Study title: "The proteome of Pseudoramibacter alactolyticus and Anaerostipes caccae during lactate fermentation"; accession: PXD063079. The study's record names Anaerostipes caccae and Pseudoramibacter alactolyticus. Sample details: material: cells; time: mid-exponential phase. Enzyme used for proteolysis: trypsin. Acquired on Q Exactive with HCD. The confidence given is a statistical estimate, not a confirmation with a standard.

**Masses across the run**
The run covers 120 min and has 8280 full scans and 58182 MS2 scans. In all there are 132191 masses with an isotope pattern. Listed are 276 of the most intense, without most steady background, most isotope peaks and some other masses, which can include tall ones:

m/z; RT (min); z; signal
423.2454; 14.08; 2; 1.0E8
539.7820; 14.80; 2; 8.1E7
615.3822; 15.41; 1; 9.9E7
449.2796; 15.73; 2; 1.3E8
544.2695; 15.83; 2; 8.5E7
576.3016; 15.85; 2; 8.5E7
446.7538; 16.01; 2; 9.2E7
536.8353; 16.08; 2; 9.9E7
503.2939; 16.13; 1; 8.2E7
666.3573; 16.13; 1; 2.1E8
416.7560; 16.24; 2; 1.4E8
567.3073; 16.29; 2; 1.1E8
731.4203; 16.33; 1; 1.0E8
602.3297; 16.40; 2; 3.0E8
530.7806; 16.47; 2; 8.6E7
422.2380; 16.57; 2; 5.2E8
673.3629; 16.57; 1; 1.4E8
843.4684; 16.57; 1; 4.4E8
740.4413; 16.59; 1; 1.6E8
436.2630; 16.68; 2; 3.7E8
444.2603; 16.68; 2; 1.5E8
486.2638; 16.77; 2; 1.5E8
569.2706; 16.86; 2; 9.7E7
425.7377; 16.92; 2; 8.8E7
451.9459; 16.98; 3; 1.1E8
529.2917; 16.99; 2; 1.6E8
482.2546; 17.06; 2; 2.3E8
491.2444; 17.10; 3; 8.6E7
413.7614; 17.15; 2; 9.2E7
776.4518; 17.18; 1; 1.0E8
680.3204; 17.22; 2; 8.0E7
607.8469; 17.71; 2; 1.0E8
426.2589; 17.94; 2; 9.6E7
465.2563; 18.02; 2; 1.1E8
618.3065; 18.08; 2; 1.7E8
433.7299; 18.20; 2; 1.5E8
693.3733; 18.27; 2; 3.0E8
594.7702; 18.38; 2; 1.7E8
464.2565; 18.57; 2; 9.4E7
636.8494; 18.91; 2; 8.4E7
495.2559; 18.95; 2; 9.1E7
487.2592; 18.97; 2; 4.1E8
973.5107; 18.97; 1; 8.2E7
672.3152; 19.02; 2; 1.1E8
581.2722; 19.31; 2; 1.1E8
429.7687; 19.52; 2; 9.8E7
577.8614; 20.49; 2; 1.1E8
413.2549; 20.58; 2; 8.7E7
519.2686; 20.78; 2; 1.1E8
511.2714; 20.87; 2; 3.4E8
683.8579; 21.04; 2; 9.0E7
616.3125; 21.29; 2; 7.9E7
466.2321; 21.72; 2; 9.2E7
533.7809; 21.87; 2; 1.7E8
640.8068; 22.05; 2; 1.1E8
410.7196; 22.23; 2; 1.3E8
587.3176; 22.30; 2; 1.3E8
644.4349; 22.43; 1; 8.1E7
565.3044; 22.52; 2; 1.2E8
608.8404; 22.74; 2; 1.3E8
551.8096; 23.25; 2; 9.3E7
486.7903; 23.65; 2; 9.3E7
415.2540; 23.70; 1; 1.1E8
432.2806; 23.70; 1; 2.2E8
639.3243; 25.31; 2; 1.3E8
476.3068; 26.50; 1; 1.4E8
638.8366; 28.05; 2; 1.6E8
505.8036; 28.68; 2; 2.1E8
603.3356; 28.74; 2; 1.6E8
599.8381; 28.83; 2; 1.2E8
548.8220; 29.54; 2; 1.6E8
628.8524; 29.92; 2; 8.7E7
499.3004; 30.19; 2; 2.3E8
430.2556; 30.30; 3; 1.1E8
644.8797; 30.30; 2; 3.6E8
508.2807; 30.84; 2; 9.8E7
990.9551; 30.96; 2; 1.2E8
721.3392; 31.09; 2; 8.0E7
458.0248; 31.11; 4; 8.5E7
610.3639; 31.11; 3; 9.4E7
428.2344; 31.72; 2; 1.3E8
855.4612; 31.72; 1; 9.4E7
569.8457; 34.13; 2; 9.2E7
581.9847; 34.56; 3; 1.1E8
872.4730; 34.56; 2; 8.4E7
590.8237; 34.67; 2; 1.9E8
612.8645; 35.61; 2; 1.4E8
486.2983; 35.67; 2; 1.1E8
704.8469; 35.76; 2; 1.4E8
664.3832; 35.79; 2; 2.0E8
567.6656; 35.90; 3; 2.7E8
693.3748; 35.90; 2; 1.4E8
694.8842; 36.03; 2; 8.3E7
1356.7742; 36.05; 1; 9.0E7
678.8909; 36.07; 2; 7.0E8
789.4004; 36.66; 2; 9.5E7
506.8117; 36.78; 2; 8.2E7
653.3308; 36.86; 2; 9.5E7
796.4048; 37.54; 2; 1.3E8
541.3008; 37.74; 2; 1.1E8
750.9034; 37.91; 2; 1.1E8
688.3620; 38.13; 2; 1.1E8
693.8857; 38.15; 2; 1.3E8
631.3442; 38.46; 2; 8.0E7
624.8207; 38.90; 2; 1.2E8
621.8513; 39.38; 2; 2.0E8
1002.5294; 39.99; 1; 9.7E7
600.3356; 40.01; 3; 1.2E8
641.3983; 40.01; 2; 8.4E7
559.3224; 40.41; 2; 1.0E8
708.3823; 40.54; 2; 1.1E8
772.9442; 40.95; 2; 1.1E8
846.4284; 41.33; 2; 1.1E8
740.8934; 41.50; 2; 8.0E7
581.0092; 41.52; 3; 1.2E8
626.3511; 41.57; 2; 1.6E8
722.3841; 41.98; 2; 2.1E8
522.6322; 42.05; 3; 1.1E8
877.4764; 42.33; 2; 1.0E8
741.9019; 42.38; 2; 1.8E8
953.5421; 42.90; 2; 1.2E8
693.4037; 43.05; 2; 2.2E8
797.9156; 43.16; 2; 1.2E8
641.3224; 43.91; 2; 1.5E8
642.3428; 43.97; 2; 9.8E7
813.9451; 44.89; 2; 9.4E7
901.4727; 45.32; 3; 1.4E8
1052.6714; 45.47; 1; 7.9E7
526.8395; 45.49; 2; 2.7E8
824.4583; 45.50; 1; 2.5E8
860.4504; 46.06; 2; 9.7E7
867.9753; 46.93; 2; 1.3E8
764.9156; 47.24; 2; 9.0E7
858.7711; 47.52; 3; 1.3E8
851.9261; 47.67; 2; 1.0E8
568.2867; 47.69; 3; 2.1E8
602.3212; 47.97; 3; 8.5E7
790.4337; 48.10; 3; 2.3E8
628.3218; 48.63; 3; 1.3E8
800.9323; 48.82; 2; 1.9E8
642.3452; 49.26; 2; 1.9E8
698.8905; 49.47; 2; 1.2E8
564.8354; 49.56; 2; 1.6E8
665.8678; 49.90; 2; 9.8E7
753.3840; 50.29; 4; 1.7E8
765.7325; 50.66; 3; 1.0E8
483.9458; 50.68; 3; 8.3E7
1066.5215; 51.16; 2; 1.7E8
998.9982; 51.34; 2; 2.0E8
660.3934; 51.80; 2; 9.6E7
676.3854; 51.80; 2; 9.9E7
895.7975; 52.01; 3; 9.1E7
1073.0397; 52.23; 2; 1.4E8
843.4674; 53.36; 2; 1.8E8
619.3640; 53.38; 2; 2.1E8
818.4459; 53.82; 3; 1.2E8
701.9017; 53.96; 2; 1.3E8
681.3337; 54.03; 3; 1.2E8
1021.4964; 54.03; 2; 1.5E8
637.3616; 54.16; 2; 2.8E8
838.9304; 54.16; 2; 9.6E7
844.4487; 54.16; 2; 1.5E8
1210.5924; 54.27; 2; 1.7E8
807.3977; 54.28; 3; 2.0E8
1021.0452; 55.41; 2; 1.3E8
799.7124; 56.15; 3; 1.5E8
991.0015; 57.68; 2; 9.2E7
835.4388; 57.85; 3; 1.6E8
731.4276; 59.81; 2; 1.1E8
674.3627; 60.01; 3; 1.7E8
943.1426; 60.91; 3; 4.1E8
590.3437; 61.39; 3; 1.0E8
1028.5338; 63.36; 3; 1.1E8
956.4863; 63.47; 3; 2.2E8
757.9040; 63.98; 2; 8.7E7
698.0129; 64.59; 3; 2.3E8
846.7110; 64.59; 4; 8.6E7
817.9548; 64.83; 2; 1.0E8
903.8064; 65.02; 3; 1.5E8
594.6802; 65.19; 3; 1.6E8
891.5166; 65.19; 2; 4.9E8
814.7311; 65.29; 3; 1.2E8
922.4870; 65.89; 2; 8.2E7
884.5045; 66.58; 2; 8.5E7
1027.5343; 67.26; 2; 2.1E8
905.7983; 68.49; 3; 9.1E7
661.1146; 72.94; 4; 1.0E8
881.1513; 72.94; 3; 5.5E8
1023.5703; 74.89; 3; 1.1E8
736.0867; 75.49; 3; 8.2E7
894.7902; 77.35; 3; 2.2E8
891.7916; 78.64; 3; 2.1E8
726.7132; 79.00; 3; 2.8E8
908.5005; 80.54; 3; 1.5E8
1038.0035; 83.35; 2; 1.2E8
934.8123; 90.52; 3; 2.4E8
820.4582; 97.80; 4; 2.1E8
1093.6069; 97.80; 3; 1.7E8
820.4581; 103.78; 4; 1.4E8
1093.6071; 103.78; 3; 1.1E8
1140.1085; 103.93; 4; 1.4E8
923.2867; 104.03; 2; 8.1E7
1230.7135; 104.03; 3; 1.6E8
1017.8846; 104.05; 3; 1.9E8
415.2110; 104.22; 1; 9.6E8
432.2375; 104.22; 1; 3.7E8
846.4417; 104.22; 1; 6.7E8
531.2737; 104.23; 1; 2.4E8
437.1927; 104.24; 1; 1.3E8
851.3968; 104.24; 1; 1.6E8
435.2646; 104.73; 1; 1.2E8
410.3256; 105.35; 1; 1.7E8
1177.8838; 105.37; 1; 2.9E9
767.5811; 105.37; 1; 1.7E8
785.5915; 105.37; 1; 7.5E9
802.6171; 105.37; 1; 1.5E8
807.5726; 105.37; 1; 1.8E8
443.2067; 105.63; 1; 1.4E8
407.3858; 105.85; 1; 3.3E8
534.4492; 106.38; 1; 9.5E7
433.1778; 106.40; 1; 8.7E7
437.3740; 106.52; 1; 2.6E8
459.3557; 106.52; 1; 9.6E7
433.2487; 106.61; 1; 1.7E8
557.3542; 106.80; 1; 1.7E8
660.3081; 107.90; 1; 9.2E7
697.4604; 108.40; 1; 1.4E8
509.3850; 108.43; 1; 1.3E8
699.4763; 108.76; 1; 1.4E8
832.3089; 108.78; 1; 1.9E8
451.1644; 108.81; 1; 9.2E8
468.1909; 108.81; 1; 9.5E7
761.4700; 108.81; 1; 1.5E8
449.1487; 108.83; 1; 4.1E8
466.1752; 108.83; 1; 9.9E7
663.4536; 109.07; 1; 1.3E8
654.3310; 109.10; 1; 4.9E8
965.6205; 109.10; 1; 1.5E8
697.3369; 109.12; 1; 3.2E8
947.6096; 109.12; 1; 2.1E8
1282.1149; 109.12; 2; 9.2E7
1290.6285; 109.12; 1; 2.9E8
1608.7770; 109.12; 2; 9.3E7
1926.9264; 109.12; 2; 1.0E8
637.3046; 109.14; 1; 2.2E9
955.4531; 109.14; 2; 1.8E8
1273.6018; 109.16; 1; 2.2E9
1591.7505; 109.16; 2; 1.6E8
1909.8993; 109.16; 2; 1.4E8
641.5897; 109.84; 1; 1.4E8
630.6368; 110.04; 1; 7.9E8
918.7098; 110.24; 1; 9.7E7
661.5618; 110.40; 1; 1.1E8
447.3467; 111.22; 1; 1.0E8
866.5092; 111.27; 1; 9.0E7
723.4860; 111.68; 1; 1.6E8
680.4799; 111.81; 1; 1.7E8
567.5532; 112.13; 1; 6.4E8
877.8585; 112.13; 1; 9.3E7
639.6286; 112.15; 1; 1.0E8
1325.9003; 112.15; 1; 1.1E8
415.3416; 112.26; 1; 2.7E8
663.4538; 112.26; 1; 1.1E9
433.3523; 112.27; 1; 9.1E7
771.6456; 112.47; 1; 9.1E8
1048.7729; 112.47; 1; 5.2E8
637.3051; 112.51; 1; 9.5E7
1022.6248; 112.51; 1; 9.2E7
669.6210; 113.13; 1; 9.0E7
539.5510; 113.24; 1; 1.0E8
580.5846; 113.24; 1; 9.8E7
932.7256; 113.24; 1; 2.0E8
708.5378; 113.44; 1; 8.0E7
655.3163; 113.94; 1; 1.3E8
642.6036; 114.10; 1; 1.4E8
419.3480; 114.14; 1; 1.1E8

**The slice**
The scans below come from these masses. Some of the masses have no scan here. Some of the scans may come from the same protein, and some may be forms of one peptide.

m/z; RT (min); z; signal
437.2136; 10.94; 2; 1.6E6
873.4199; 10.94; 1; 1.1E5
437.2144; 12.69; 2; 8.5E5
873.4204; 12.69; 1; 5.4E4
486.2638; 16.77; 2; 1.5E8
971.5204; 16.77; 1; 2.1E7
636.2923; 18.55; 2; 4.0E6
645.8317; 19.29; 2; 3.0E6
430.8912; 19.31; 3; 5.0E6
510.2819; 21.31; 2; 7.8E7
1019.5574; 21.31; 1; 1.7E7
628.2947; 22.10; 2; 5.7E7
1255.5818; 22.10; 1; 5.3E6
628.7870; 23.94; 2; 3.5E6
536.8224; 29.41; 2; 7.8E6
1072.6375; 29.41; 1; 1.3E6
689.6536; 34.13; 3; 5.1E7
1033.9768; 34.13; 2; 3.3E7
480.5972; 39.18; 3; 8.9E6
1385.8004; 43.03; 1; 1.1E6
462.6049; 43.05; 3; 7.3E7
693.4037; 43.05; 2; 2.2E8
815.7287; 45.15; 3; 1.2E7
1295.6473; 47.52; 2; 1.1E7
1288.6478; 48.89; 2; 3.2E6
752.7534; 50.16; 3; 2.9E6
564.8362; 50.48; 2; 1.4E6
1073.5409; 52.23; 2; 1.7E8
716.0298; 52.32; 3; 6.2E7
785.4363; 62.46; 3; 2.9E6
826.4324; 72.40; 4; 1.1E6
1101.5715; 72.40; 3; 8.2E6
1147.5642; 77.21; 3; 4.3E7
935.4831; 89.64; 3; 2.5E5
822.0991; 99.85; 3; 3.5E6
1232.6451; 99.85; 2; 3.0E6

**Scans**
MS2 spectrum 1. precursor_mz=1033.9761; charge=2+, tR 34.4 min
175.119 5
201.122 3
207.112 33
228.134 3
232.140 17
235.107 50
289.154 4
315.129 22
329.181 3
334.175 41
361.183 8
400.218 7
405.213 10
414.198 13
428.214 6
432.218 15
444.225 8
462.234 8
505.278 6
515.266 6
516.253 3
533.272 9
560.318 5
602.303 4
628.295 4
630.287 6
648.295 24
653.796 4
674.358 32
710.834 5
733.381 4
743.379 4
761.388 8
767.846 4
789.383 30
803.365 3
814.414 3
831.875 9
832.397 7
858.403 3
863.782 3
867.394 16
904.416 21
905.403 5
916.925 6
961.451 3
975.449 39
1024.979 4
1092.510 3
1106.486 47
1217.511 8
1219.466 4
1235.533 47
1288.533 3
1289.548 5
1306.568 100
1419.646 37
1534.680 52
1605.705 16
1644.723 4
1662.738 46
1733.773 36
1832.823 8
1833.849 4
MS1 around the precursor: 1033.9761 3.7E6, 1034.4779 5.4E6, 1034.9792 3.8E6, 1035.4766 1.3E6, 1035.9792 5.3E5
Top hit: SFVAGADIAEMADDNKAEGR
Match confidence: firm, 99%
Other possibilities: none found
Source protein: short-chain-enoyl-CoA hydratase (crt, E6MHW1)
Ions assigned:
y1	175.119
y2	232.140
y3	361.183
y4	432.218
y5	560.318
y6	674.358
y7	789.383
y8	904.416
y9	975.449
y10	1106.486
y11	1235.533
y12	1306.568
y13	1419.646
y14	1534.680
y14²⁺	767.846
y15	1605.705
y15²⁺	803.365
y16	1662.738
y16²⁺	831.875
y17	1733.773
y17²⁺	867.394
y18²⁺	916.925
b2	235.107
b3	334.175
b4	405.213
b5	462.234
b6	533.272
b7	648.295
b8	761.388
b10	961.451
b11	1092.510
y11-H2O	1217.511
y12-NH3	1289.548
y16-H2O	1644.723
b5-H2O	444.225
b6-H2O	515.266
b7-H2O	630.287
b8-H2O	743.379
b9-H2O	814.414
a2	207.112
a6	505.278
prec-H2O²⁺	1024.979
VAG internal	228.134
AGAD internal	315.129
KAE internal	329.181

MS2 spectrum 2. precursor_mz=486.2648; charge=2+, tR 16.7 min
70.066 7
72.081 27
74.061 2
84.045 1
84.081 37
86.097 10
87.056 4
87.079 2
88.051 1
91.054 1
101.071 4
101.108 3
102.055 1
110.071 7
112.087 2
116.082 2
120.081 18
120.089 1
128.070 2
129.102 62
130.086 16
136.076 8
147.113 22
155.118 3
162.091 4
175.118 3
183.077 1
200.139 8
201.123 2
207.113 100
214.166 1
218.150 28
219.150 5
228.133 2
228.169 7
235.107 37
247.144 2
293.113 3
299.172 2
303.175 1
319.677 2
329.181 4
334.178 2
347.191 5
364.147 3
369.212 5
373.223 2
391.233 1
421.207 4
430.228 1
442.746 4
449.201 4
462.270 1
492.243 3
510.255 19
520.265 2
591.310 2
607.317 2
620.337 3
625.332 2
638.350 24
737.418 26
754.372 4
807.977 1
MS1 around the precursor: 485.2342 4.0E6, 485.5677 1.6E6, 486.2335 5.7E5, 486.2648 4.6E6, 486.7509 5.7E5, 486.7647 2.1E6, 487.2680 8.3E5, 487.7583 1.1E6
Top hit: SFVKYEAK
Match confidence: firm, 99%
Other possibilities: none found
Source protein: short-chain-enoyl-CoA hydratase (crt, E6MHW1)
Ions assigned:
y1	147.113
y2	218.150
y3	347.191
y4	510.255
y5	638.350
y5²⁺	319.677
y6	737.418
y6²⁺	369.212
y7²⁺	442.746
b2	235.107
b3	334.178
b4	462.270
b5	625.332
b6	754.372
y1-H2O	129.102
y1-NH3	130.086
y2-H2O	200.139
y2-NH3	201.123
y3-H2O	329.181
y4-H2O	492.243
y5-H2O	620.337
b5-H2O	607.317
a2	207.113
FV-CO internal	219.150
VK internal	228.169
FV internal	247.144
YE internal	293.113
YEA internal	364.147
VKY internal	391.233
KYE internal	421.207
Imm-V	72.081
Imm-E-H2O	84.045
Imm-K-NH3	84.081
Imm-K	101.108
Imm-E	102.055
Imm-F	120.081
Imm-Y	136.076

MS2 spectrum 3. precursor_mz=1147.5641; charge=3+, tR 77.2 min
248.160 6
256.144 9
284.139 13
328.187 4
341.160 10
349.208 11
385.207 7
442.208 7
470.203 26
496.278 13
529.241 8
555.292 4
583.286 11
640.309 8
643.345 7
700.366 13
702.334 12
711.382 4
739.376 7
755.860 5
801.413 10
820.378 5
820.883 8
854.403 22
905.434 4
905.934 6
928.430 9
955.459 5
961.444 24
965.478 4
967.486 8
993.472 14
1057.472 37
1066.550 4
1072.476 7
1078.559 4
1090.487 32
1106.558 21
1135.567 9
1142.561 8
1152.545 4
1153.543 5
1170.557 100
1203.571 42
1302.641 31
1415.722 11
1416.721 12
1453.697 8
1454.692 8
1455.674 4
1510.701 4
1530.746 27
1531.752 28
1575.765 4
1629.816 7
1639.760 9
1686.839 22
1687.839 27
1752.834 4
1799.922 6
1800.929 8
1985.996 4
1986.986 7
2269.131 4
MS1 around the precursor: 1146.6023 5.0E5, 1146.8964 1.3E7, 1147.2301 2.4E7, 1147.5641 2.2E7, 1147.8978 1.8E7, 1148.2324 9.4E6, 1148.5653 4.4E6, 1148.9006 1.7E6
Top hit: no peptide assigned

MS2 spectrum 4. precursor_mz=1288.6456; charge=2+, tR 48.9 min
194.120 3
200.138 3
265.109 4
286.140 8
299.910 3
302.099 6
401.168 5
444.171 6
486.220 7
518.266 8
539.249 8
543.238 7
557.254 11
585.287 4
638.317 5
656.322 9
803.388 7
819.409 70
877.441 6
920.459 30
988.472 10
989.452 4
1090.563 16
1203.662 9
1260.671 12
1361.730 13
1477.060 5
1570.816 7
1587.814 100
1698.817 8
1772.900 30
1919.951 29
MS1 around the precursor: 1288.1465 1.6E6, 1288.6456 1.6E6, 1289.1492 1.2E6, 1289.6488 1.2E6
Top hit: LAADN[Deamidated]AVFGQPETGLGITPGFGGTQR with an M+1 precursor
Match confidence: good, 90%
Other possibilities: none found
Source protein: short-chain-enoyl-CoA hydratase (crt, E6MHW1)
Ions assigned:
y5	518.266
y8	819.409
y9	920.459
y11	1090.563
y12	1203.662
y13	1260.671
y14	1361.730
y16	1587.814
y18	1772.900
y19	1919.951
b5	486.220
b6	557.254
b7	656.322
b8	803.388
b10	988.472
y16-NH3	1570.816
y17-NH3	1698.817
b6-H2O	539.249
b7-H2O	638.317
N[Deamidated]AV internal	286.140
ADN[Deamidated] internal	302.099
DN[Deamidated]AV internal	401.168

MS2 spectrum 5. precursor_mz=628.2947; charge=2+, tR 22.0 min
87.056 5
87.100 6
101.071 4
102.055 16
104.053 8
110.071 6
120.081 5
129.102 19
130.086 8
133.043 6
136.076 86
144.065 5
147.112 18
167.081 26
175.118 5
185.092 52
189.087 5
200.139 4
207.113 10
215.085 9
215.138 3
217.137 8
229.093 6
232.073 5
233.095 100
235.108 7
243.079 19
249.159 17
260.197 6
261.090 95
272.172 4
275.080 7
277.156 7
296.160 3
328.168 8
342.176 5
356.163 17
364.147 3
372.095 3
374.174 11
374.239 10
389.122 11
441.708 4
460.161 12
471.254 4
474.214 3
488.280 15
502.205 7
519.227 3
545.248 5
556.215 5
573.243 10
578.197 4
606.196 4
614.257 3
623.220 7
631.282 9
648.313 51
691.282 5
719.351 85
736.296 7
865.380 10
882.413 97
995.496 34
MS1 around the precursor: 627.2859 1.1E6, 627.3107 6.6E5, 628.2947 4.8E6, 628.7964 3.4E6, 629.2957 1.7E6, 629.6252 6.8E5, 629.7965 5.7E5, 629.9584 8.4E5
Top hit: EMIYAC[Carbamidomethyl]NNIK
Match confidence: firm, 99%
Other possibilities: none found
Source protein: short-chain-enoyl-CoA hydratase (crt, E6MHW1)
Ions assigned:
y1	147.112
y2	260.197
y3	374.239
y4	488.280
y5	648.313
y6	719.351
y7	882.413
y7²⁺	441.708
y8	995.496
b2	261.090
b3	374.174
y1-H2O	129.102
y1-NH3	130.086
y4-NH3	471.254
y5-NH3	631.282
y7-NH3	865.380
b2-H2O	243.079
b3-H2O	356.163
b4-H2O	519.227
a1	102.055
a2	233.095
YA-CO internal	207.113
NN internal	229.093
AC[Carbamidomethyl] internal	232.073
YA internal	235.108
IY-CO internal	249.159
C[Carbamidomethyl]N internal	275.080
IY internal	277.156
NNI internal	342.176
C[Carbamidomethyl]NN internal	389.122
AC[Carbamidomethyl]NN internal	460.161
C[Carbamidomethyl]NNI internal	502.205
Imm-N	87.056
Imm-M	104.053
Imm-C(cam)	133.043
Imm-Y	136.076

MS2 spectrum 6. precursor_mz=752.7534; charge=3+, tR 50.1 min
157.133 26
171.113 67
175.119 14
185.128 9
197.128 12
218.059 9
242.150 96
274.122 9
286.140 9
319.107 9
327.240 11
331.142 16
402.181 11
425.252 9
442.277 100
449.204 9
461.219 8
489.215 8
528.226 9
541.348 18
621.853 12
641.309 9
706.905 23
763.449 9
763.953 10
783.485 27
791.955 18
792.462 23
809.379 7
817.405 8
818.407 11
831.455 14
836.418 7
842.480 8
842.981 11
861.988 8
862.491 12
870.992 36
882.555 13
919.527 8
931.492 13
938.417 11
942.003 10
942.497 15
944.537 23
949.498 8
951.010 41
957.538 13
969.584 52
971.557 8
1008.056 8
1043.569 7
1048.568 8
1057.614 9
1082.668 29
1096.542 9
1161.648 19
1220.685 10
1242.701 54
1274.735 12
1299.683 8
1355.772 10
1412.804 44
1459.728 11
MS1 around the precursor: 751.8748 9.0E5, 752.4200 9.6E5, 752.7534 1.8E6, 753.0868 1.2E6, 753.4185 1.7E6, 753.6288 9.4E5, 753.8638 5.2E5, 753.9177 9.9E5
Top hit: GIAIC[Carbamidomethyl]GTGLGIC[Carbamidomethyl]ISVNKVPGIR with an M+1 precursor
Match confidence: firm, 99%
Other possibilities: none found
Source protein: Ribose-5-phosphate isomerase B (rpiB, E6MIH6)
Ions assigned:
y1	175.119
y4	442.277
y5	541.348
y7	783.485
y8	882.555
y9	969.584
y10	1082.668
y11	1242.701
y11²⁺	621.853
y12	1355.772
y13	1412.804
y13²⁺	706.905
y14²⁺	763.449
y15²⁺	791.955
y16²⁺	842.480
y17²⁺	870.992
y18²⁺	951.010
b2	171.113
b3	242.150
y4-NH3	425.252
y17-H2O²⁺	861.988
y18-H2O²⁺	942.003
y18-NH3²⁺	942.497
IA-CO internal	157.133
IA internal	185.128
VP internal	197.128
C[Carbamidomethyl]G internal	218.059
IC[Carbamidomethyl] internal	274.122
C[Carbamidomethyl]GT internal	319.107
IC[Carbamidomethyl]G internal	331.142
AIC[Carbamidomethyl]G internal	402.181
y14²⁺+i	763.953
y15²⁺+i	792.462
y16²⁺+i	842.981
y17-H2O²⁺+i	862.491

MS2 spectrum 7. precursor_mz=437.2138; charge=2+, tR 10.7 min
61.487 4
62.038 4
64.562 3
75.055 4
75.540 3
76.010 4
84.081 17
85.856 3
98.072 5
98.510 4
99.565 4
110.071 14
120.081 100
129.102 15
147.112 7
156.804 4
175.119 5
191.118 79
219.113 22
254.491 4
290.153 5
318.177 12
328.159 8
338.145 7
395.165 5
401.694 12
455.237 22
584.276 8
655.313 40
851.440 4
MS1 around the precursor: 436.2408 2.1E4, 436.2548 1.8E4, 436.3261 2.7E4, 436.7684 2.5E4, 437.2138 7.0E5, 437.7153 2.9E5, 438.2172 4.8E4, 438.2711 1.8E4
Top hit: AFAEHGNK
Match confidence: firm, 99%
Other possibilities: none found
Source protein: short-chain-enoyl-CoA hydratase (crt, E6MHW1)
Ions assigned:
y1	147.112
y3	318.177
y4	455.237
y5	584.276
y6	655.313
y6²⁺	328.159
y7²⁺	401.694
b2	219.113
b3	290.153
y1-H2O	129.102
a2	191.118
AEH internal	338.145
AEHG internal	395.165
Imm-K-NH3	84.081
Imm-H	110.071
Imm-F	120.081

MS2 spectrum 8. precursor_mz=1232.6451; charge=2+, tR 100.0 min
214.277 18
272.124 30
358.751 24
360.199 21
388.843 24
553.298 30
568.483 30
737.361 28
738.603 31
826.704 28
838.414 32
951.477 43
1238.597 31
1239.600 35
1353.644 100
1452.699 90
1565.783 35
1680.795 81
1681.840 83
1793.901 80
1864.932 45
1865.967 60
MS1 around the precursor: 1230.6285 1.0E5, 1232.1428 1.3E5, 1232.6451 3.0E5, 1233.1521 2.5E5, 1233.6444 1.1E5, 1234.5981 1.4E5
Top hit: IVGDTLALDIVDTWLTTAFEGGR with an M+1 precursor
Match confidence: good, 90%
Other possibilities: none found
Source protein: Ribose-5-phosphate isomerase B (rpiB, E6MIH6)
Ions assigned:
y7	737.361
y8	838.414
y9	951.477
y11	1238.597
y12	1353.644
y13	1452.699
y14	1565.783
y15	1680.795
y16	1793.901
y17	1864.932
VGD internal	272.124
y11+i	1239.600

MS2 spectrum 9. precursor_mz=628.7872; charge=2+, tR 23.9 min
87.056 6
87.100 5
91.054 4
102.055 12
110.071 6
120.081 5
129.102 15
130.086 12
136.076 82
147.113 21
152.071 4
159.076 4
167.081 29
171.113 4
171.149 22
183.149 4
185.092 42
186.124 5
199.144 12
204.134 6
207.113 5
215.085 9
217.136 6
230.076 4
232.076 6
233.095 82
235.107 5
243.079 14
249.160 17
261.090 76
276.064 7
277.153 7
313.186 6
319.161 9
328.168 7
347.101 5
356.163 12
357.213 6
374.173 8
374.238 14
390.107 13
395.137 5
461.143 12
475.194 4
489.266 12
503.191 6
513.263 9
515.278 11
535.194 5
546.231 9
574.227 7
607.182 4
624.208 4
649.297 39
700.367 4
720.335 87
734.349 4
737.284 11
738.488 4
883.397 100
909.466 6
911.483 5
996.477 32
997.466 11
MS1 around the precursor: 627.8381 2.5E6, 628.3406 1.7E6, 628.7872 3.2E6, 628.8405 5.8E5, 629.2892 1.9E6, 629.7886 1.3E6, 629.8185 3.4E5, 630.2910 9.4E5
Compared with scan 5, the neutral mass is about 0.98 Da heavier. Shared peaks include that scan's b2, b3, y1 and y3. Shifted by that mass: that scan's y4 to 489.266, y5 to 649.297, y6 to 720.335, y7 to 883.397, y8 to 996.477.
Top hit: EMIYAC[Carbamidomethyl]N[Deamidated]NIK
Match confidence: firm, 99%
Other possibilities: none found
Source protein: short-chain-enoyl-CoA hydratase (crt, E6MHW1)
Ions assigned:
y1	147.113
y3	374.238
y4	489.266
y5	649.297
y6	720.335
y7	883.397
y8	996.477
b2	261.090
b3	374.173
y1-H2O	129.102
y1-NH3	130.086
y3-NH3	357.213
b2-H2O	243.079
b3-H2O	356.163
a1	102.055
a2	233.095
YA-CO internal	207.113
N[Deamidated]N internal	230.076
AC[Carbamidomethyl] internal	232.076
YA internal	235.107
IY-CO internal	249.160
C[Carbamidomethyl]N[Deamidated] internal	276.064
IY internal	277.153
AC[Carbamidomethyl]N[Deamidated] internal	347.101
C[Carbamidomethyl]N[Deamidated]N internal	390.107
YAC[Carbamidomethyl] internal	395.137
AC[Carbamidomethyl]N[Deamidated]N internal	461.143
C[Carbamidomethyl]N[Deamidated]NI internal	503.191
Imm-N	87.056
Imm-Y	136.076

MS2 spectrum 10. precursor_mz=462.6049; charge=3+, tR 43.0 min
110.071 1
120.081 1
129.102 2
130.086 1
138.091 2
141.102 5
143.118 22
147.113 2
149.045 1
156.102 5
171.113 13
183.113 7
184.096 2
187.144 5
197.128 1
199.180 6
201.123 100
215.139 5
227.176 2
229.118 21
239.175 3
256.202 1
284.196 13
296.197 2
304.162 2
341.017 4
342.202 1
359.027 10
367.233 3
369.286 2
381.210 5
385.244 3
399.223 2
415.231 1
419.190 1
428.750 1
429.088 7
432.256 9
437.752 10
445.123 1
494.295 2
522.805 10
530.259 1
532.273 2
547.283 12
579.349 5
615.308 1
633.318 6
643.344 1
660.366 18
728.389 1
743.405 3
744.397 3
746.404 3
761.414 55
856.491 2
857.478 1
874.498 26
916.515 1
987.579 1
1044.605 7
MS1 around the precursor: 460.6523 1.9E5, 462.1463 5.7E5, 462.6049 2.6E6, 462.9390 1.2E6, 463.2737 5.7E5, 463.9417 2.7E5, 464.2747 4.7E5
Top hit: DLIGIITIDREK
Match confidence: firm, 99%
Other possibilities: none found
Source protein: short-chain-enoyl-CoA hydratase (crt, E6MHW1)
Ions assigned:
y1	147.113
y3	432.256
y4	547.283
y5	660.366
y6	761.414
y6²⁺	381.210
y7	874.498
y7²⁺	437.752
y8	987.579
y8²⁺	494.295
y9	1044.605
y9²⁺	522.805
y10²⁺	579.349
b2	229.118
b3	342.202
b4	399.223
y1-H2O	129.102
y1-NH3	130.086
y3-NH3	415.231
y4-NH3	530.259
y5-NH3	643.344
y6-H2O	743.405
y7-H2O	856.491
y7-NH3	857.478
y7-H2O²⁺	428.750
a2	201.123
IG-CO internal	143.118
IG internal	171.113
IT-CO internal	187.144
IT-H2O internal	197.128
LI-CO internal	199.180
IT internal	215.139
LI internal	227.176
LIG internal	284.196
GIIT internal	385.244

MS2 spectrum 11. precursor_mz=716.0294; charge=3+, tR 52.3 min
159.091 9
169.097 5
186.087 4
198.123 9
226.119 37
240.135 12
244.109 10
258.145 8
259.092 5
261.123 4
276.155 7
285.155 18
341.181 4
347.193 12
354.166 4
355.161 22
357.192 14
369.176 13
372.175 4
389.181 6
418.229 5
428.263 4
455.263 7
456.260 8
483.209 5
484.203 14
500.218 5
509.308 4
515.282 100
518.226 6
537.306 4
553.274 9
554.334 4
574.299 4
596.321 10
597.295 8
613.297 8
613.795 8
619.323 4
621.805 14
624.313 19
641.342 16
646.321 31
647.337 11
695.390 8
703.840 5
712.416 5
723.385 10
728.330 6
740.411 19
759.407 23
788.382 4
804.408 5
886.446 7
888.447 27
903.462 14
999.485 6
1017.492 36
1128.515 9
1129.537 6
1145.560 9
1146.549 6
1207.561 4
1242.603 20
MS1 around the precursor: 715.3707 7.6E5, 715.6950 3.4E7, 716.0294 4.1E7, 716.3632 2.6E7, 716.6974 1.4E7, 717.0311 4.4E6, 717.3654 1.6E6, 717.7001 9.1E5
Top hit: WGLVNAVYPQEELMPAAEK with an M+1 precursor
Match confidence: firm, 99%
Other possibilities: none found
Source protein: short-chain-enoyl-CoA hydratase (crt, E6MHW1)
Ions assigned:
y2	276.155
y3	347.193
y4	418.229
y5	515.282
y5²⁺	258.145
y6	646.321
y7	759.407
y8	888.447
y9	1017.492
y10	1145.560
y11	1242.603
y11²⁺	621.805
y14²⁺	788.382
b2	244.109
b3	357.192
b4	456.260
b6	641.342
b7	740.411
y9-H2O	999.485
y10-NH3	1128.515
y11-NH3²⁺	613.297
b5-NH3	553.274
b6-NH3	624.313
b7-NH3	723.385
b8-NH3	886.446
a4	428.263
a7	712.416
PA internal	169.097
NA internal	186.087
PQ-CO internal	198.123
PQ internal	226.119
PAA internal	240.135
EE internal	259.092
YP internal	261.123
VNA internal	285.155
EEL-H2O internal	354.166
PQE internal	355.161
PAAE internal	369.176
EEL internal	372.175
YPQ internal	389.181
PQEE internal	484.203
YPQE internal	518.226
PQEELM internal	728.330
Imm-W	159.091
y11-NH3²⁺+i	613.795

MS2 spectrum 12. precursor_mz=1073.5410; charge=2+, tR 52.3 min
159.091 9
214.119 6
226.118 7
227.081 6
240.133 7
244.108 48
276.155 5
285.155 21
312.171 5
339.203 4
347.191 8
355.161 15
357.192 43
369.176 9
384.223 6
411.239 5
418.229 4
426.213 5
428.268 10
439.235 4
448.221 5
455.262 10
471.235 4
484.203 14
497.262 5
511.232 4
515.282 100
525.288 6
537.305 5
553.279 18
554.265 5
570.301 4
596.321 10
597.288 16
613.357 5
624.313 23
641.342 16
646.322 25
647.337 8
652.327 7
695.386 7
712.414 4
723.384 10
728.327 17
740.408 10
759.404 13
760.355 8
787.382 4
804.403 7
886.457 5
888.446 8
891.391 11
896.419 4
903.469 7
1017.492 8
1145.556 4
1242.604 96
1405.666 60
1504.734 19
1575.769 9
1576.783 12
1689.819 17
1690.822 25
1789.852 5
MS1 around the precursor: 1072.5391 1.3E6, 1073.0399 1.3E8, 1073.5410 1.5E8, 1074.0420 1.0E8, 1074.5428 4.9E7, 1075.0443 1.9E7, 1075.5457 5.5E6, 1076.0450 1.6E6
Top hit: WGLVNAVYPQEELMPAAEK with an M+1 precursor
Match confidence: firm, 99%
Other possibilities: none found
Source protein: short-chain-enoyl-CoA hydratase (crt, E6MHW1)
Ions assigned:
y2	276.155
y3	347.191
y4	418.229
y5	515.282
y6	646.322
y7	759.404
y8	888.446
y9	1017.492
y10	1145.556
y11	1242.604
y12	1405.666
y13	1504.734
y14	1575.769
y15	1689.819
b2	244.108
b3	357.192
b5	570.301
b6	641.342
b7	740.408
b8	903.469
b5-NH3	553.279
b6-NH3	624.313
b7-NH3	723.384
a7	712.414
VN internal	214.119
PQ internal	226.118
PAA internal	240.133
VNA internal	285.155
PQE internal	355.161
PAAE internal	369.176
GLVN internal	384.223
NAVY internal	448.221
PQEE internal	484.203
PQEEL internal	597.288
PQEELM internal	728.327
Imm-W	159.091
y14+i	1576.783
y15+i	1690.822

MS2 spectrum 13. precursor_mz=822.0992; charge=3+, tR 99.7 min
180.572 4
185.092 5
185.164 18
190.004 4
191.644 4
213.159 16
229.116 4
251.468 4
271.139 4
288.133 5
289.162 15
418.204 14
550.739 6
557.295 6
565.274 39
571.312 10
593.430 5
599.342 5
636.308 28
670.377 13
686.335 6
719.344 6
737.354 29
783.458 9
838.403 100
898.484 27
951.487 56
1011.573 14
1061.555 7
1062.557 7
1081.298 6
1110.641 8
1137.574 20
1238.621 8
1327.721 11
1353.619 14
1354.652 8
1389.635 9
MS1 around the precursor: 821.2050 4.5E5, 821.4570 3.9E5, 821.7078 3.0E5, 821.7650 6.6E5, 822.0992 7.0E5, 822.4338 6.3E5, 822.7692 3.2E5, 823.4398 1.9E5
Top hit: IVGDTLALDIVDTWLTTAFEGGR with an M+1 precursor
Match confidence: firm, 99%
Other possibilities: none found
Source protein: Ribose-5-phosphate isomerase B (rpiB, E6MIH6)
Ions assigned:
y3	289.162
y4	418.204
y5	565.274
y6	636.308
y7	737.354
y8	838.403
y9	951.487
y10	1137.574
y11	1238.621
b2	213.159
b6	599.342
b7	670.377
b8	783.458
b9	898.484
b10	1011.573
b11	1110.641
y7-H2O	719.344
a2	185.164
LD internal	229.116
TW internal	288.133

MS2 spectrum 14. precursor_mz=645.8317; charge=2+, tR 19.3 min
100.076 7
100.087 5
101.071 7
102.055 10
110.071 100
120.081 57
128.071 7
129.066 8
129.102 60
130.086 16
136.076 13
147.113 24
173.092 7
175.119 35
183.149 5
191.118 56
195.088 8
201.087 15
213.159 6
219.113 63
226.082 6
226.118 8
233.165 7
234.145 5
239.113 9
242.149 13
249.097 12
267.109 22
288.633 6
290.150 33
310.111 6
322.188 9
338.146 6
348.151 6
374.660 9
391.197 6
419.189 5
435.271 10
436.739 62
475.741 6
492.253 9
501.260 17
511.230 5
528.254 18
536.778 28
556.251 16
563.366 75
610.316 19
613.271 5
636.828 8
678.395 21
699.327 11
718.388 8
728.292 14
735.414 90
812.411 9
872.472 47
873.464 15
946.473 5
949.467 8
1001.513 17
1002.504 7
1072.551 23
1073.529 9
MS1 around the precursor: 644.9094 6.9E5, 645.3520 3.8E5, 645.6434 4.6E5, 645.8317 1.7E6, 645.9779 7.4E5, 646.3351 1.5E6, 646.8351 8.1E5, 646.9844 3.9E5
Against scan 7, the neutral mass is about 417.24 Da heavier. The peaks in common include that scan's b2 and b3. Shifted by that mass, divided by the ion's charge: scan 7's y3 to 735.414 (y6 here), y4 to 872.472 (y7 here), y5 to 1001.513 (y8 here), y6 to 1072.551 (y9 here), y6²⁺ to 536.778 (y9²⁺ here).
Top hit: AFAEHGN[Deamidated]KLFR
Match confidence: firm, 99%
Other possibilities: none found
Source protein: short-chain-enoyl-CoA hydratase (crt, E6MHW1)
Ions assigned:
y1	175.119
y2	322.188
y3	435.271
y4	563.366
y5	678.395
y6	735.414
y7	872.472
y7²⁺	436.739
y8	1001.513
y8²⁺	501.260
y9	1072.551
y9²⁺	536.778
y10²⁺	610.316
b2	219.113
b3	290.150
b4	419.189
b5	556.251
b6	613.271
b7	728.292
y6-NH3	718.388
y8-H2O²⁺	492.253
a2	191.118
a4	391.197
a5	528.254
prec-H2O²⁺	636.828
AE-CO internal	173.092
HG internal	195.088
AE internal	201.087
EH-CO internal	239.113
EH-H2O internal	249.097
EH internal	267.109
HGN[Deamidated] internal	310.111
AEH internal	338.146
Imm-E	102.055
Imm-H	110.071
Imm-F	120.081

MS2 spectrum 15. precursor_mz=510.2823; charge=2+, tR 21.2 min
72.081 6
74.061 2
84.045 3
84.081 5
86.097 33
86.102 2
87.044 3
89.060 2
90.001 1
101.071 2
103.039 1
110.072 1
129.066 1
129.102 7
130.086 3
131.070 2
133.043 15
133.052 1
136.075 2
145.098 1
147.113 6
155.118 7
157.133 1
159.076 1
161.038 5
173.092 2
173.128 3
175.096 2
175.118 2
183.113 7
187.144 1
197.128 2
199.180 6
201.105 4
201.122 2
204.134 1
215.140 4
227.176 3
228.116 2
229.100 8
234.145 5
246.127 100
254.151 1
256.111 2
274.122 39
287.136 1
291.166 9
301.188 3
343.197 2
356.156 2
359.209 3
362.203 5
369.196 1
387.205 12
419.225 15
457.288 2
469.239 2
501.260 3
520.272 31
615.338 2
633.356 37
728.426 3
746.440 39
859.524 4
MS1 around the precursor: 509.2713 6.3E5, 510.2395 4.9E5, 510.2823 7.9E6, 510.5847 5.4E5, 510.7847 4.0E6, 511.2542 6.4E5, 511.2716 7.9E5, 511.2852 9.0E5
Top hit: C[Carbamidomethyl]LIITGAGSK
Match confidence: firm, 99%
Other possibilities: none found
Source protein: short-chain-enoyl-CoA hydratase (crt, E6MHW1)
Ions assigned:
y1	147.113
y2	234.145
y3	291.166
y4	362.203
y5	419.225
y6	520.272
y7	633.356
y8	746.440
y9	859.524
b2	274.122
b3	387.205
y1-H2O	129.102
y1-NH3	130.086
y8-H2O	728.426
b2-H2O	256.111
b3-H2O	369.196
a1	133.043
a2	246.127
a3	359.209
GA-CO internal	101.071
GA internal	129.066
TG internal	159.076
IT-CO internal	187.144
IT-H2O internal	197.128
LI-CO internal	199.180
IT internal	215.140
LI internal	227.176
TGAG internal	287.136
ITGA internal	343.197
Imm-T	74.061
Imm-K-NH3	84.081
Imm-L/I	86.097

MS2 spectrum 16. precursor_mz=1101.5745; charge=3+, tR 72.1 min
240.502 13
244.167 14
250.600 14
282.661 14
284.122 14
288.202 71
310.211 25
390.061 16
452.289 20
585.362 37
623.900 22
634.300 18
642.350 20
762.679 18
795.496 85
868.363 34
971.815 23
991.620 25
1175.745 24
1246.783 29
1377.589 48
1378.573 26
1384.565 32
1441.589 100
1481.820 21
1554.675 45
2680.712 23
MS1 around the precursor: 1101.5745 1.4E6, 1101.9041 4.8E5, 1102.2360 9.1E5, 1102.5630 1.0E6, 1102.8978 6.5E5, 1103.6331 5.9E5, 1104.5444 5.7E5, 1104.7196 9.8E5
Top hit: KIETLPIPVIAAINGFALGGGC[Carbamidomethyl]ELSM[Oxidation]AC[Carbamidomethyl]DIR
Match confidence: good, 90%
Other possibilities: none found
Source protein: short-chain-enoyl-CoA hydratase (crt, E6MHW1)
Ions assigned:
y2	288.202
y5	634.300
y7	868.363
y12	1384.565
y13	1441.589
y14	1554.675
b5	585.362
b7	795.496
b9	991.620
b11	1175.745
b12	1246.783
b12²⁺	623.900
y13-CH4SO	1377.589
IPV internal	310.211
PVIAA internal	452.289

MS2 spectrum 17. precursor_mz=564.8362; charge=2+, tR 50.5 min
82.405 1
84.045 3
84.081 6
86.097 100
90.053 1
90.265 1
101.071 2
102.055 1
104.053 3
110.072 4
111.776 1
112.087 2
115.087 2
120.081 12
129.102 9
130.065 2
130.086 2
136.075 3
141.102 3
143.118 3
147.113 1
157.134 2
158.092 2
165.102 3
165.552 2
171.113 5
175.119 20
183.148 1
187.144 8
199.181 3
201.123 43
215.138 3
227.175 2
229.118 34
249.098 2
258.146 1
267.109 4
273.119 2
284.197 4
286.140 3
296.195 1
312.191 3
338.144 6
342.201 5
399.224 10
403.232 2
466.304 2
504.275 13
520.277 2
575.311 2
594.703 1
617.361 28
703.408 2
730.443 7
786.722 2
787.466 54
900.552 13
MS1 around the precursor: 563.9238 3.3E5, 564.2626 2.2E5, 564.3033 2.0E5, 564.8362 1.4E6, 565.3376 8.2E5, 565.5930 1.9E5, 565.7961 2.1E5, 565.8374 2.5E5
Against scan 10, the neutral mass is about 257.14 Da lighter. Recurring here: scan 10's b2, b3 and b4. Moved by the same mass: that scan's y3 to 175.119 (y1 here), y5 to 403.232 (y3 here), y6 to 504.275 (y4 here), y7 to 617.361 (y5 here), y8 to 730.443 (y6 here).
Top hit: DLIGIITIDR
Match confidence: firm, 99%
Other possibilities: none found
Source protein: short-chain-enoyl-CoA hydratase (crt, E6MHW1)
Ions assigned:
y1	175.119
y3	403.232
y4	504.275
y5	617.361
y6	730.443
y7	787.466
y8	900.552
b2	229.118
b3	342.201
b4	399.224
y1-NH3	158.092
y2-NH3	273.119
a2	201.123
IG-CO internal	143.118
IG internal	171.113
IT-CO internal	187.144
LI-CO internal	199.181
IT internal	215.138
LI internal	227.175
LIG internal	284.197
Imm-L/I	86.097
Imm-R-NH3	112.087

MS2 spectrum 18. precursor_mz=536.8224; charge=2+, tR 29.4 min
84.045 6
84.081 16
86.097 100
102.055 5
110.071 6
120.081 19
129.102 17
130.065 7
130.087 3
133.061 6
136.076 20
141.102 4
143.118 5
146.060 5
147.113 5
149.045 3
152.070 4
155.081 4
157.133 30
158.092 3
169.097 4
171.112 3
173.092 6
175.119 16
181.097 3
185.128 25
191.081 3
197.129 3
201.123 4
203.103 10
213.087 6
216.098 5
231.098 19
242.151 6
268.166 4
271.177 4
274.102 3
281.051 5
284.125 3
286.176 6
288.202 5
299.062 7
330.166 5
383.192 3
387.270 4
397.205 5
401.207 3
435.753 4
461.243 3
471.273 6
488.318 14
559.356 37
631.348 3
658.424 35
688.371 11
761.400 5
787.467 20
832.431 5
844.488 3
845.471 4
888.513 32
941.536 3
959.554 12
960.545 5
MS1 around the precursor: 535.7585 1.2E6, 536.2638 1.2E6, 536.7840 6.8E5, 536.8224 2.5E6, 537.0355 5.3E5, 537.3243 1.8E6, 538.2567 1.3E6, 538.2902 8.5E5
Top hit: LATEVATVLR
Match confidence: firm, 99%
Other possibilities: none found
Source protein: Large ribosomal subunit protein uL13 (rplM, E6MHJ1)
Ions assigned:
y1	175.119
y2	288.202
y3	387.270
y4	488.318
y5	559.356
y6	658.424
y7	787.467
y8	888.513
y9	959.554
b2	185.128
b3	286.176
y1-NH3	158.092
y2-NH3	271.177
y8-H2O²⁺	435.753
y9-H2O	941.536
y9-H2O²⁺	471.273
b3-H2O	268.166
b4-H2O	397.205
a2	157.133
VA-CO internal	143.118
AT-H2O internal	155.081
VA internal	171.112
AT internal	173.092
TV internal	201.123
TE-CO internal	203.103
TE-H2O internal	213.087
TE internal	231.098
TEV internal	330.166
Imm-E-H2O	84.045
Imm-L/I	86.097
Imm-E	102.055

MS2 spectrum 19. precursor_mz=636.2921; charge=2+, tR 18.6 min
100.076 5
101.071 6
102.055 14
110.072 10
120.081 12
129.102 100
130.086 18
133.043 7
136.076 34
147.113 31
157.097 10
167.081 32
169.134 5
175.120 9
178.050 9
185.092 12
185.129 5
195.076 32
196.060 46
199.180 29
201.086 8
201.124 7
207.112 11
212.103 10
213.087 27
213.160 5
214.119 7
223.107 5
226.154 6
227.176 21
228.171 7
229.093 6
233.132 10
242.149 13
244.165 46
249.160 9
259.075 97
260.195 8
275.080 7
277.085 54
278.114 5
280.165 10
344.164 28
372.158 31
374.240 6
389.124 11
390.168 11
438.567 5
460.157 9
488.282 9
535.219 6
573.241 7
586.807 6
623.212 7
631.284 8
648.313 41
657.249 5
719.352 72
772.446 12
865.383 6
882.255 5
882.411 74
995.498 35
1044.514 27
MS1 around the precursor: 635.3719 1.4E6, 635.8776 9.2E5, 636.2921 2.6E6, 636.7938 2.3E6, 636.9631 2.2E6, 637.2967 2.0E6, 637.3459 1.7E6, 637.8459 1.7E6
Against scan 5, this peptide measures about 15.99 Da heavier. The peaks in common include scan 5's y1, y2, y3, y4, y5, y6, y7 and y8. Shifted by that mass: that scan's b2 to 277.085, b3 to 390.168.
Top hit: EM[Oxidation]IYAC[Carbamidomethyl]NNIK
Match confidence: firm, 99%
Other possibilities: none found
Source protein: short-chain-enoyl-CoA hydratase (crt, E6MHW1)
Ions assigned:
y1	147.113
y2	260.195
y3	374.240
y4	488.282
y5	648.313
y6	719.352
y7	882.411
y8	995.498
b2	277.085
b3	390.168
y1-H2O	129.102
y1-NH3	130.086
y5-NH3	631.284
y7-NH3	865.383
b2-CH4SO	213.087
b2-H2O	259.075
b3-H2O	372.158
b4-H2O	535.219
a1	102.055
NN internal	229.093
C[Carbamidomethyl]N internal	275.080
C[Carbamidomethyl]NN internal	389.124
Imm-C(cam)	133.043
Imm-Y	136.076

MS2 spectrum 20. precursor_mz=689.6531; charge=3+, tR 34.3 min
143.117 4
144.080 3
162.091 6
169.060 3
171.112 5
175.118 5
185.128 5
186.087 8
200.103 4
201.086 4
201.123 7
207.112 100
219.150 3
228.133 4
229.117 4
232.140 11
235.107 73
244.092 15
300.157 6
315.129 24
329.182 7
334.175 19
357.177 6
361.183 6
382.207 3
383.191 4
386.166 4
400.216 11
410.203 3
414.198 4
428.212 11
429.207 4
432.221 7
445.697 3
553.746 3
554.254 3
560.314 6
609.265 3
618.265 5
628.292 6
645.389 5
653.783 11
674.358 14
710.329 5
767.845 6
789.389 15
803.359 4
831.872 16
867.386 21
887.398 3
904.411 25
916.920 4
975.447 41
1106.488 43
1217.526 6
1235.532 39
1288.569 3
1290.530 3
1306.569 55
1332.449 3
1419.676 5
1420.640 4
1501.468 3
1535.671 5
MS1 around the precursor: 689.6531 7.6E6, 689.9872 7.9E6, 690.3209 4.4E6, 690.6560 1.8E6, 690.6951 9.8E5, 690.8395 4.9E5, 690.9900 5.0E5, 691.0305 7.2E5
The same neutral mass as scan 1, in a different charge state and at about the same time. Shared peaks include that scan's y10, y11, y12, y14²⁺, y15²⁺, y16²⁺, y17²⁺ and y18²⁺.
Top hit: SFVAGADIAEMADDNKAEGR
Match confidence: firm, 99%
Other possibilities: none found
Source protein: short-chain-enoyl-CoA hydratase (crt, E6MHW1)
Ions assigned:
y1	175.118
y2	232.140
y3	361.183
y4	432.221
y5	560.314
y6	674.358
y7	789.389
y8	904.411
y9	975.447
y10	1106.488
y10²⁺	553.746
y11	1235.532
y11²⁺	618.265
y12	1306.569
y12²⁺	653.783
y13²⁺	710.329
y14²⁺	767.845
y15²⁺	803.359
y16²⁺	831.872
y17²⁺	867.386
y18²⁺	916.920
b2	235.107
b3	334.175
y11-H2O	1217.526
y11-H2O²⁺	609.265
y12-H2O	1288.569
a2	207.112
VA-CO internal	143.117
VA internal	171.112
IA internal	185.128
AGA internal	200.103
AE internal	201.086
DI-CO internal	201.123
VAG internal	228.133
DI internal	229.117
GAD internal	244.092
ADI internal	300.157
AGAD internal	315.129
KAE internal	329.182
GADI internal	357.177
DNKA internal	429.207

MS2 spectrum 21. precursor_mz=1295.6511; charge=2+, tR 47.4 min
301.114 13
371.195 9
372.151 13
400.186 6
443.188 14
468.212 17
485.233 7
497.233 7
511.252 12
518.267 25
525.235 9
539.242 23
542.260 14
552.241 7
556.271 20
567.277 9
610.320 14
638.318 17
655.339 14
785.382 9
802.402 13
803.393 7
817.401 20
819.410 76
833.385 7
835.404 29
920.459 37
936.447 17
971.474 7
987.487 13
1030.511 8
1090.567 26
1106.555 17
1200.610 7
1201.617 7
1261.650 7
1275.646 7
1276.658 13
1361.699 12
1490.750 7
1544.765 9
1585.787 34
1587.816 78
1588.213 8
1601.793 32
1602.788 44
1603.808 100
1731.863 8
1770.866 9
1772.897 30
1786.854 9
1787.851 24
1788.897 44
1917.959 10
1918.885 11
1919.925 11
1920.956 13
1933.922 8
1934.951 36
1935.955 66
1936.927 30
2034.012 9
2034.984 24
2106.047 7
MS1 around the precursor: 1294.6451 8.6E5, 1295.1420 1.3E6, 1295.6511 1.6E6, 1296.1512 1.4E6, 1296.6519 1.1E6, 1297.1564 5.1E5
Top hit: LAADNAVFGQP[Oxidation]ETGLGITPGFGGTQR
Match confidence: tentative, 45%
Other possibilities: LAADNAVFGQPETGLGITP[Oxidation]GFGGTQR, speculative, 25%
Too few site-determining ions to place the modification firmly.
Source protein: short-chain-enoyl-CoA hydratase (crt, E6MHW1), if the peptide is right
Ions assigned under the best match:
y5	518.267
y8	819.410
y9	920.459
y11	1090.567
y14	1361.699
y15	1490.750
y16	1603.808
y17	1731.863
y18	1788.897
y19	1935.955
y21	2106.047
b4	371.195
b5	485.233
b6	556.271
b7	655.339
b8	802.402
b10	987.487
y16-H2O	1585.787
y18-H2O	1770.866
y19-H2O	1917.959
b5-NH3	468.212
b6-NH3	539.242
b7-NH3	638.318
b8-NH3	785.382
ADN internal	301.114
AADN internal	372.151

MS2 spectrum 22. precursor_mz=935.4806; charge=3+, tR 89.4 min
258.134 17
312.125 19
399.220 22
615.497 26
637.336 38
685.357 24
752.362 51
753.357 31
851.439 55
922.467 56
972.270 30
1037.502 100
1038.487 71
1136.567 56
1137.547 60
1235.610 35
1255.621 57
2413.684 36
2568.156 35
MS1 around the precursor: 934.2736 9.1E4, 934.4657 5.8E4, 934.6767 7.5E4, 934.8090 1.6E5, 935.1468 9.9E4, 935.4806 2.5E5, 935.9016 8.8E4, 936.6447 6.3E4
Top hit: ALN[Deamidated]ALNSQVLDDLEAVVDAVDYDAIR with an M+1 precursor
Match confidence: tentative, 45%
Other possibilities: ALNALN[Deamidated]SQVLDDLEAVVDAVDYDAIR with an M+1 precursor, speculative, 35%; ALNALNSQVLDDLEAVVDAVDYDAIR with an M+2 precursor, speculative, 10%
The extra dalton could be deamidation or an isotope peak.
Source protein: short-chain-enoyl-CoA hydratase (crt, E6MHW1)
Ions assigned under the best match:
y5	637.336
y6	752.362
y7	851.439
y8	922.467
y9	1037.502
y10	1136.567
b7	685.357
b12	1255.621

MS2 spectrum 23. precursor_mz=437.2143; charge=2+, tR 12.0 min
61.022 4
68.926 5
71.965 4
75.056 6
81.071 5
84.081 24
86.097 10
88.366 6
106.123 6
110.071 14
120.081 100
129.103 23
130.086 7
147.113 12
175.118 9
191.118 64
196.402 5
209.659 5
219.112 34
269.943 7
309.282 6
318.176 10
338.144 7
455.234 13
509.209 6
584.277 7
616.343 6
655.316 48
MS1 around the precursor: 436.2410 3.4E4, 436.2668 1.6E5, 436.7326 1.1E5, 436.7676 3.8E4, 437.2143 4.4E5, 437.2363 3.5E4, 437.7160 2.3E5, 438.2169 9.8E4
Same precursor as scan 7. Recurring here: that scan's b2, y1, y3, y4, y5 and y6.
Top hit: AFAEHGNK
Match confidence: firm, 99%
Other possibilities: none found
Source protein: short-chain-enoyl-CoA hydratase (crt, E6MHW1)
Ions assigned:
y1	147.113
y3	318.176
y4	455.234
y5	584.277
y6	655.316
b2	219.112
y1-H2O	129.103
y1-NH3	130.086
a2	191.118
AEH internal	338.144
Imm-K-NH3	84.081
Imm-H	110.071
Imm-F	120.081

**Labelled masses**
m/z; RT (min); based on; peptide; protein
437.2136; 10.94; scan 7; AFAEHGNK; crt
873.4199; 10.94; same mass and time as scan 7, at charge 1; AFAEHGNK; crt
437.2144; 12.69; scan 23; AFAEHGNK; crt
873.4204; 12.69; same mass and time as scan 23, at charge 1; AFAEHGNK; crt
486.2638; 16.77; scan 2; SFVKYEAK; crt
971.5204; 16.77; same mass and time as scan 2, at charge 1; SFVKYEAK; crt
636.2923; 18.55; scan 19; EM[Oxidation]IYAC[Carbamidomethyl]NNIK; crt
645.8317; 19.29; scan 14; AFAEHGN[Deamidated]KLFR; crt
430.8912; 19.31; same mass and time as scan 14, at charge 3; AFAEHGN[Deamidated]KLFR; crt
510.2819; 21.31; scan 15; C[Carbamidomethyl]LIITGAGSK; crt
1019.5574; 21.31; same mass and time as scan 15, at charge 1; C[Carbamidomethyl]LIITGAGSK; crt
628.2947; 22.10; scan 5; EMIYAC[Carbamidomethyl]NNIK; crt
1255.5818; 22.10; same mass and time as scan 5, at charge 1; EMIYAC[Carbamidomethyl]NNIK; crt
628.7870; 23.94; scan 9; EMIYAC[Carbamidomethyl]N[Deamidated]NIK; crt
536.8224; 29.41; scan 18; LATEVATVLR; rplM
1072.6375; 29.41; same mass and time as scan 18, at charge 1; LATEVATVLR; rplM
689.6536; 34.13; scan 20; SFVAGADIAEMADDNKAEGR; crt
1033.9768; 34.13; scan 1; SFVAGADIAEMADDNKAEGR; crt
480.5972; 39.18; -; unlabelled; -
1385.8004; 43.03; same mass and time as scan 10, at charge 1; DLIGIITIDREK; crt
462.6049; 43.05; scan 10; DLIGIITIDREK; crt
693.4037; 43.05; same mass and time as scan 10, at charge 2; DLIGIITIDREK; crt
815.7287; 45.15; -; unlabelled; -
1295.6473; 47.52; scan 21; LAADNAVFGQP[Oxidation]ETGLGITPGFGGTQR (only a guess); crt, if the peptide is right
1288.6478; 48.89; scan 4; LAADN[Deamidated]AVFGQPETGLGITPGFGGTQR with an M+1 precursor; crt
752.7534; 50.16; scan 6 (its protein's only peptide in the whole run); GIAIC[Carbamidomethyl]GTGLGIC[Carbamidomethyl]ISVNKVPGIR with an M+1 precursor; rpiB (rests on one peptide)
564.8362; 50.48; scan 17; DLIGIITIDR; crt
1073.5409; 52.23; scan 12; WGLVNAVYPQEELMPAAEK with an M+1 precursor; crt
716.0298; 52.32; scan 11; WGLVNAVYPQEELMPAAEK with an M+1 precursor; crt
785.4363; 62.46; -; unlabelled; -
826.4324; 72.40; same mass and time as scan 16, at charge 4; KIETLPIPVIAAINGFALGGGC[Carbamidomethyl]ELSM[Oxidation]AC[Carbamidomethyl]DIR; crt
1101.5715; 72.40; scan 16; KIETLPIPVIAAINGFALGGGC[Carbamidomethyl]ELSM[Oxidation]AC[Carbamidomethyl]DIR; crt
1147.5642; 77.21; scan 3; unlabelled; -
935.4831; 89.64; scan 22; ALN[Deamidated]ALNSQVLDDLEAVVDAVDYDAIR with an M+1 precursor (uncertain); crt
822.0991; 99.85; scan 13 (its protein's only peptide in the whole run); IVGDTLALDIVDTWLTTAFEGGR with an M+1 precursor; rpiB (rests on one peptide)
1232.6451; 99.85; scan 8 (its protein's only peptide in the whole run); IVGDTLALDIVDTWLTTAFEGGR with an M+1 precursor; rpiB (rests on one peptide)

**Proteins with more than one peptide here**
- Scans 1, 2, 4, 5, 7, 9, 10, 11, 12, 14, 15, 16, 17, 19, 20, 22 and 23: 12 peptides of short-chain-enoyl-CoA hydratase (crt, E6MHW1). These scans cover residues 2-145, 157-166 and 173-191 of its 258 residues. Scan 21 may belong here too.
- Scans 6, 8 and 13: 2 peptides of Ribose-5-phosphate isomerase B (rpiB, E6MIH6). These scans cover residues 61-82 and 110-132 of its 149 residues.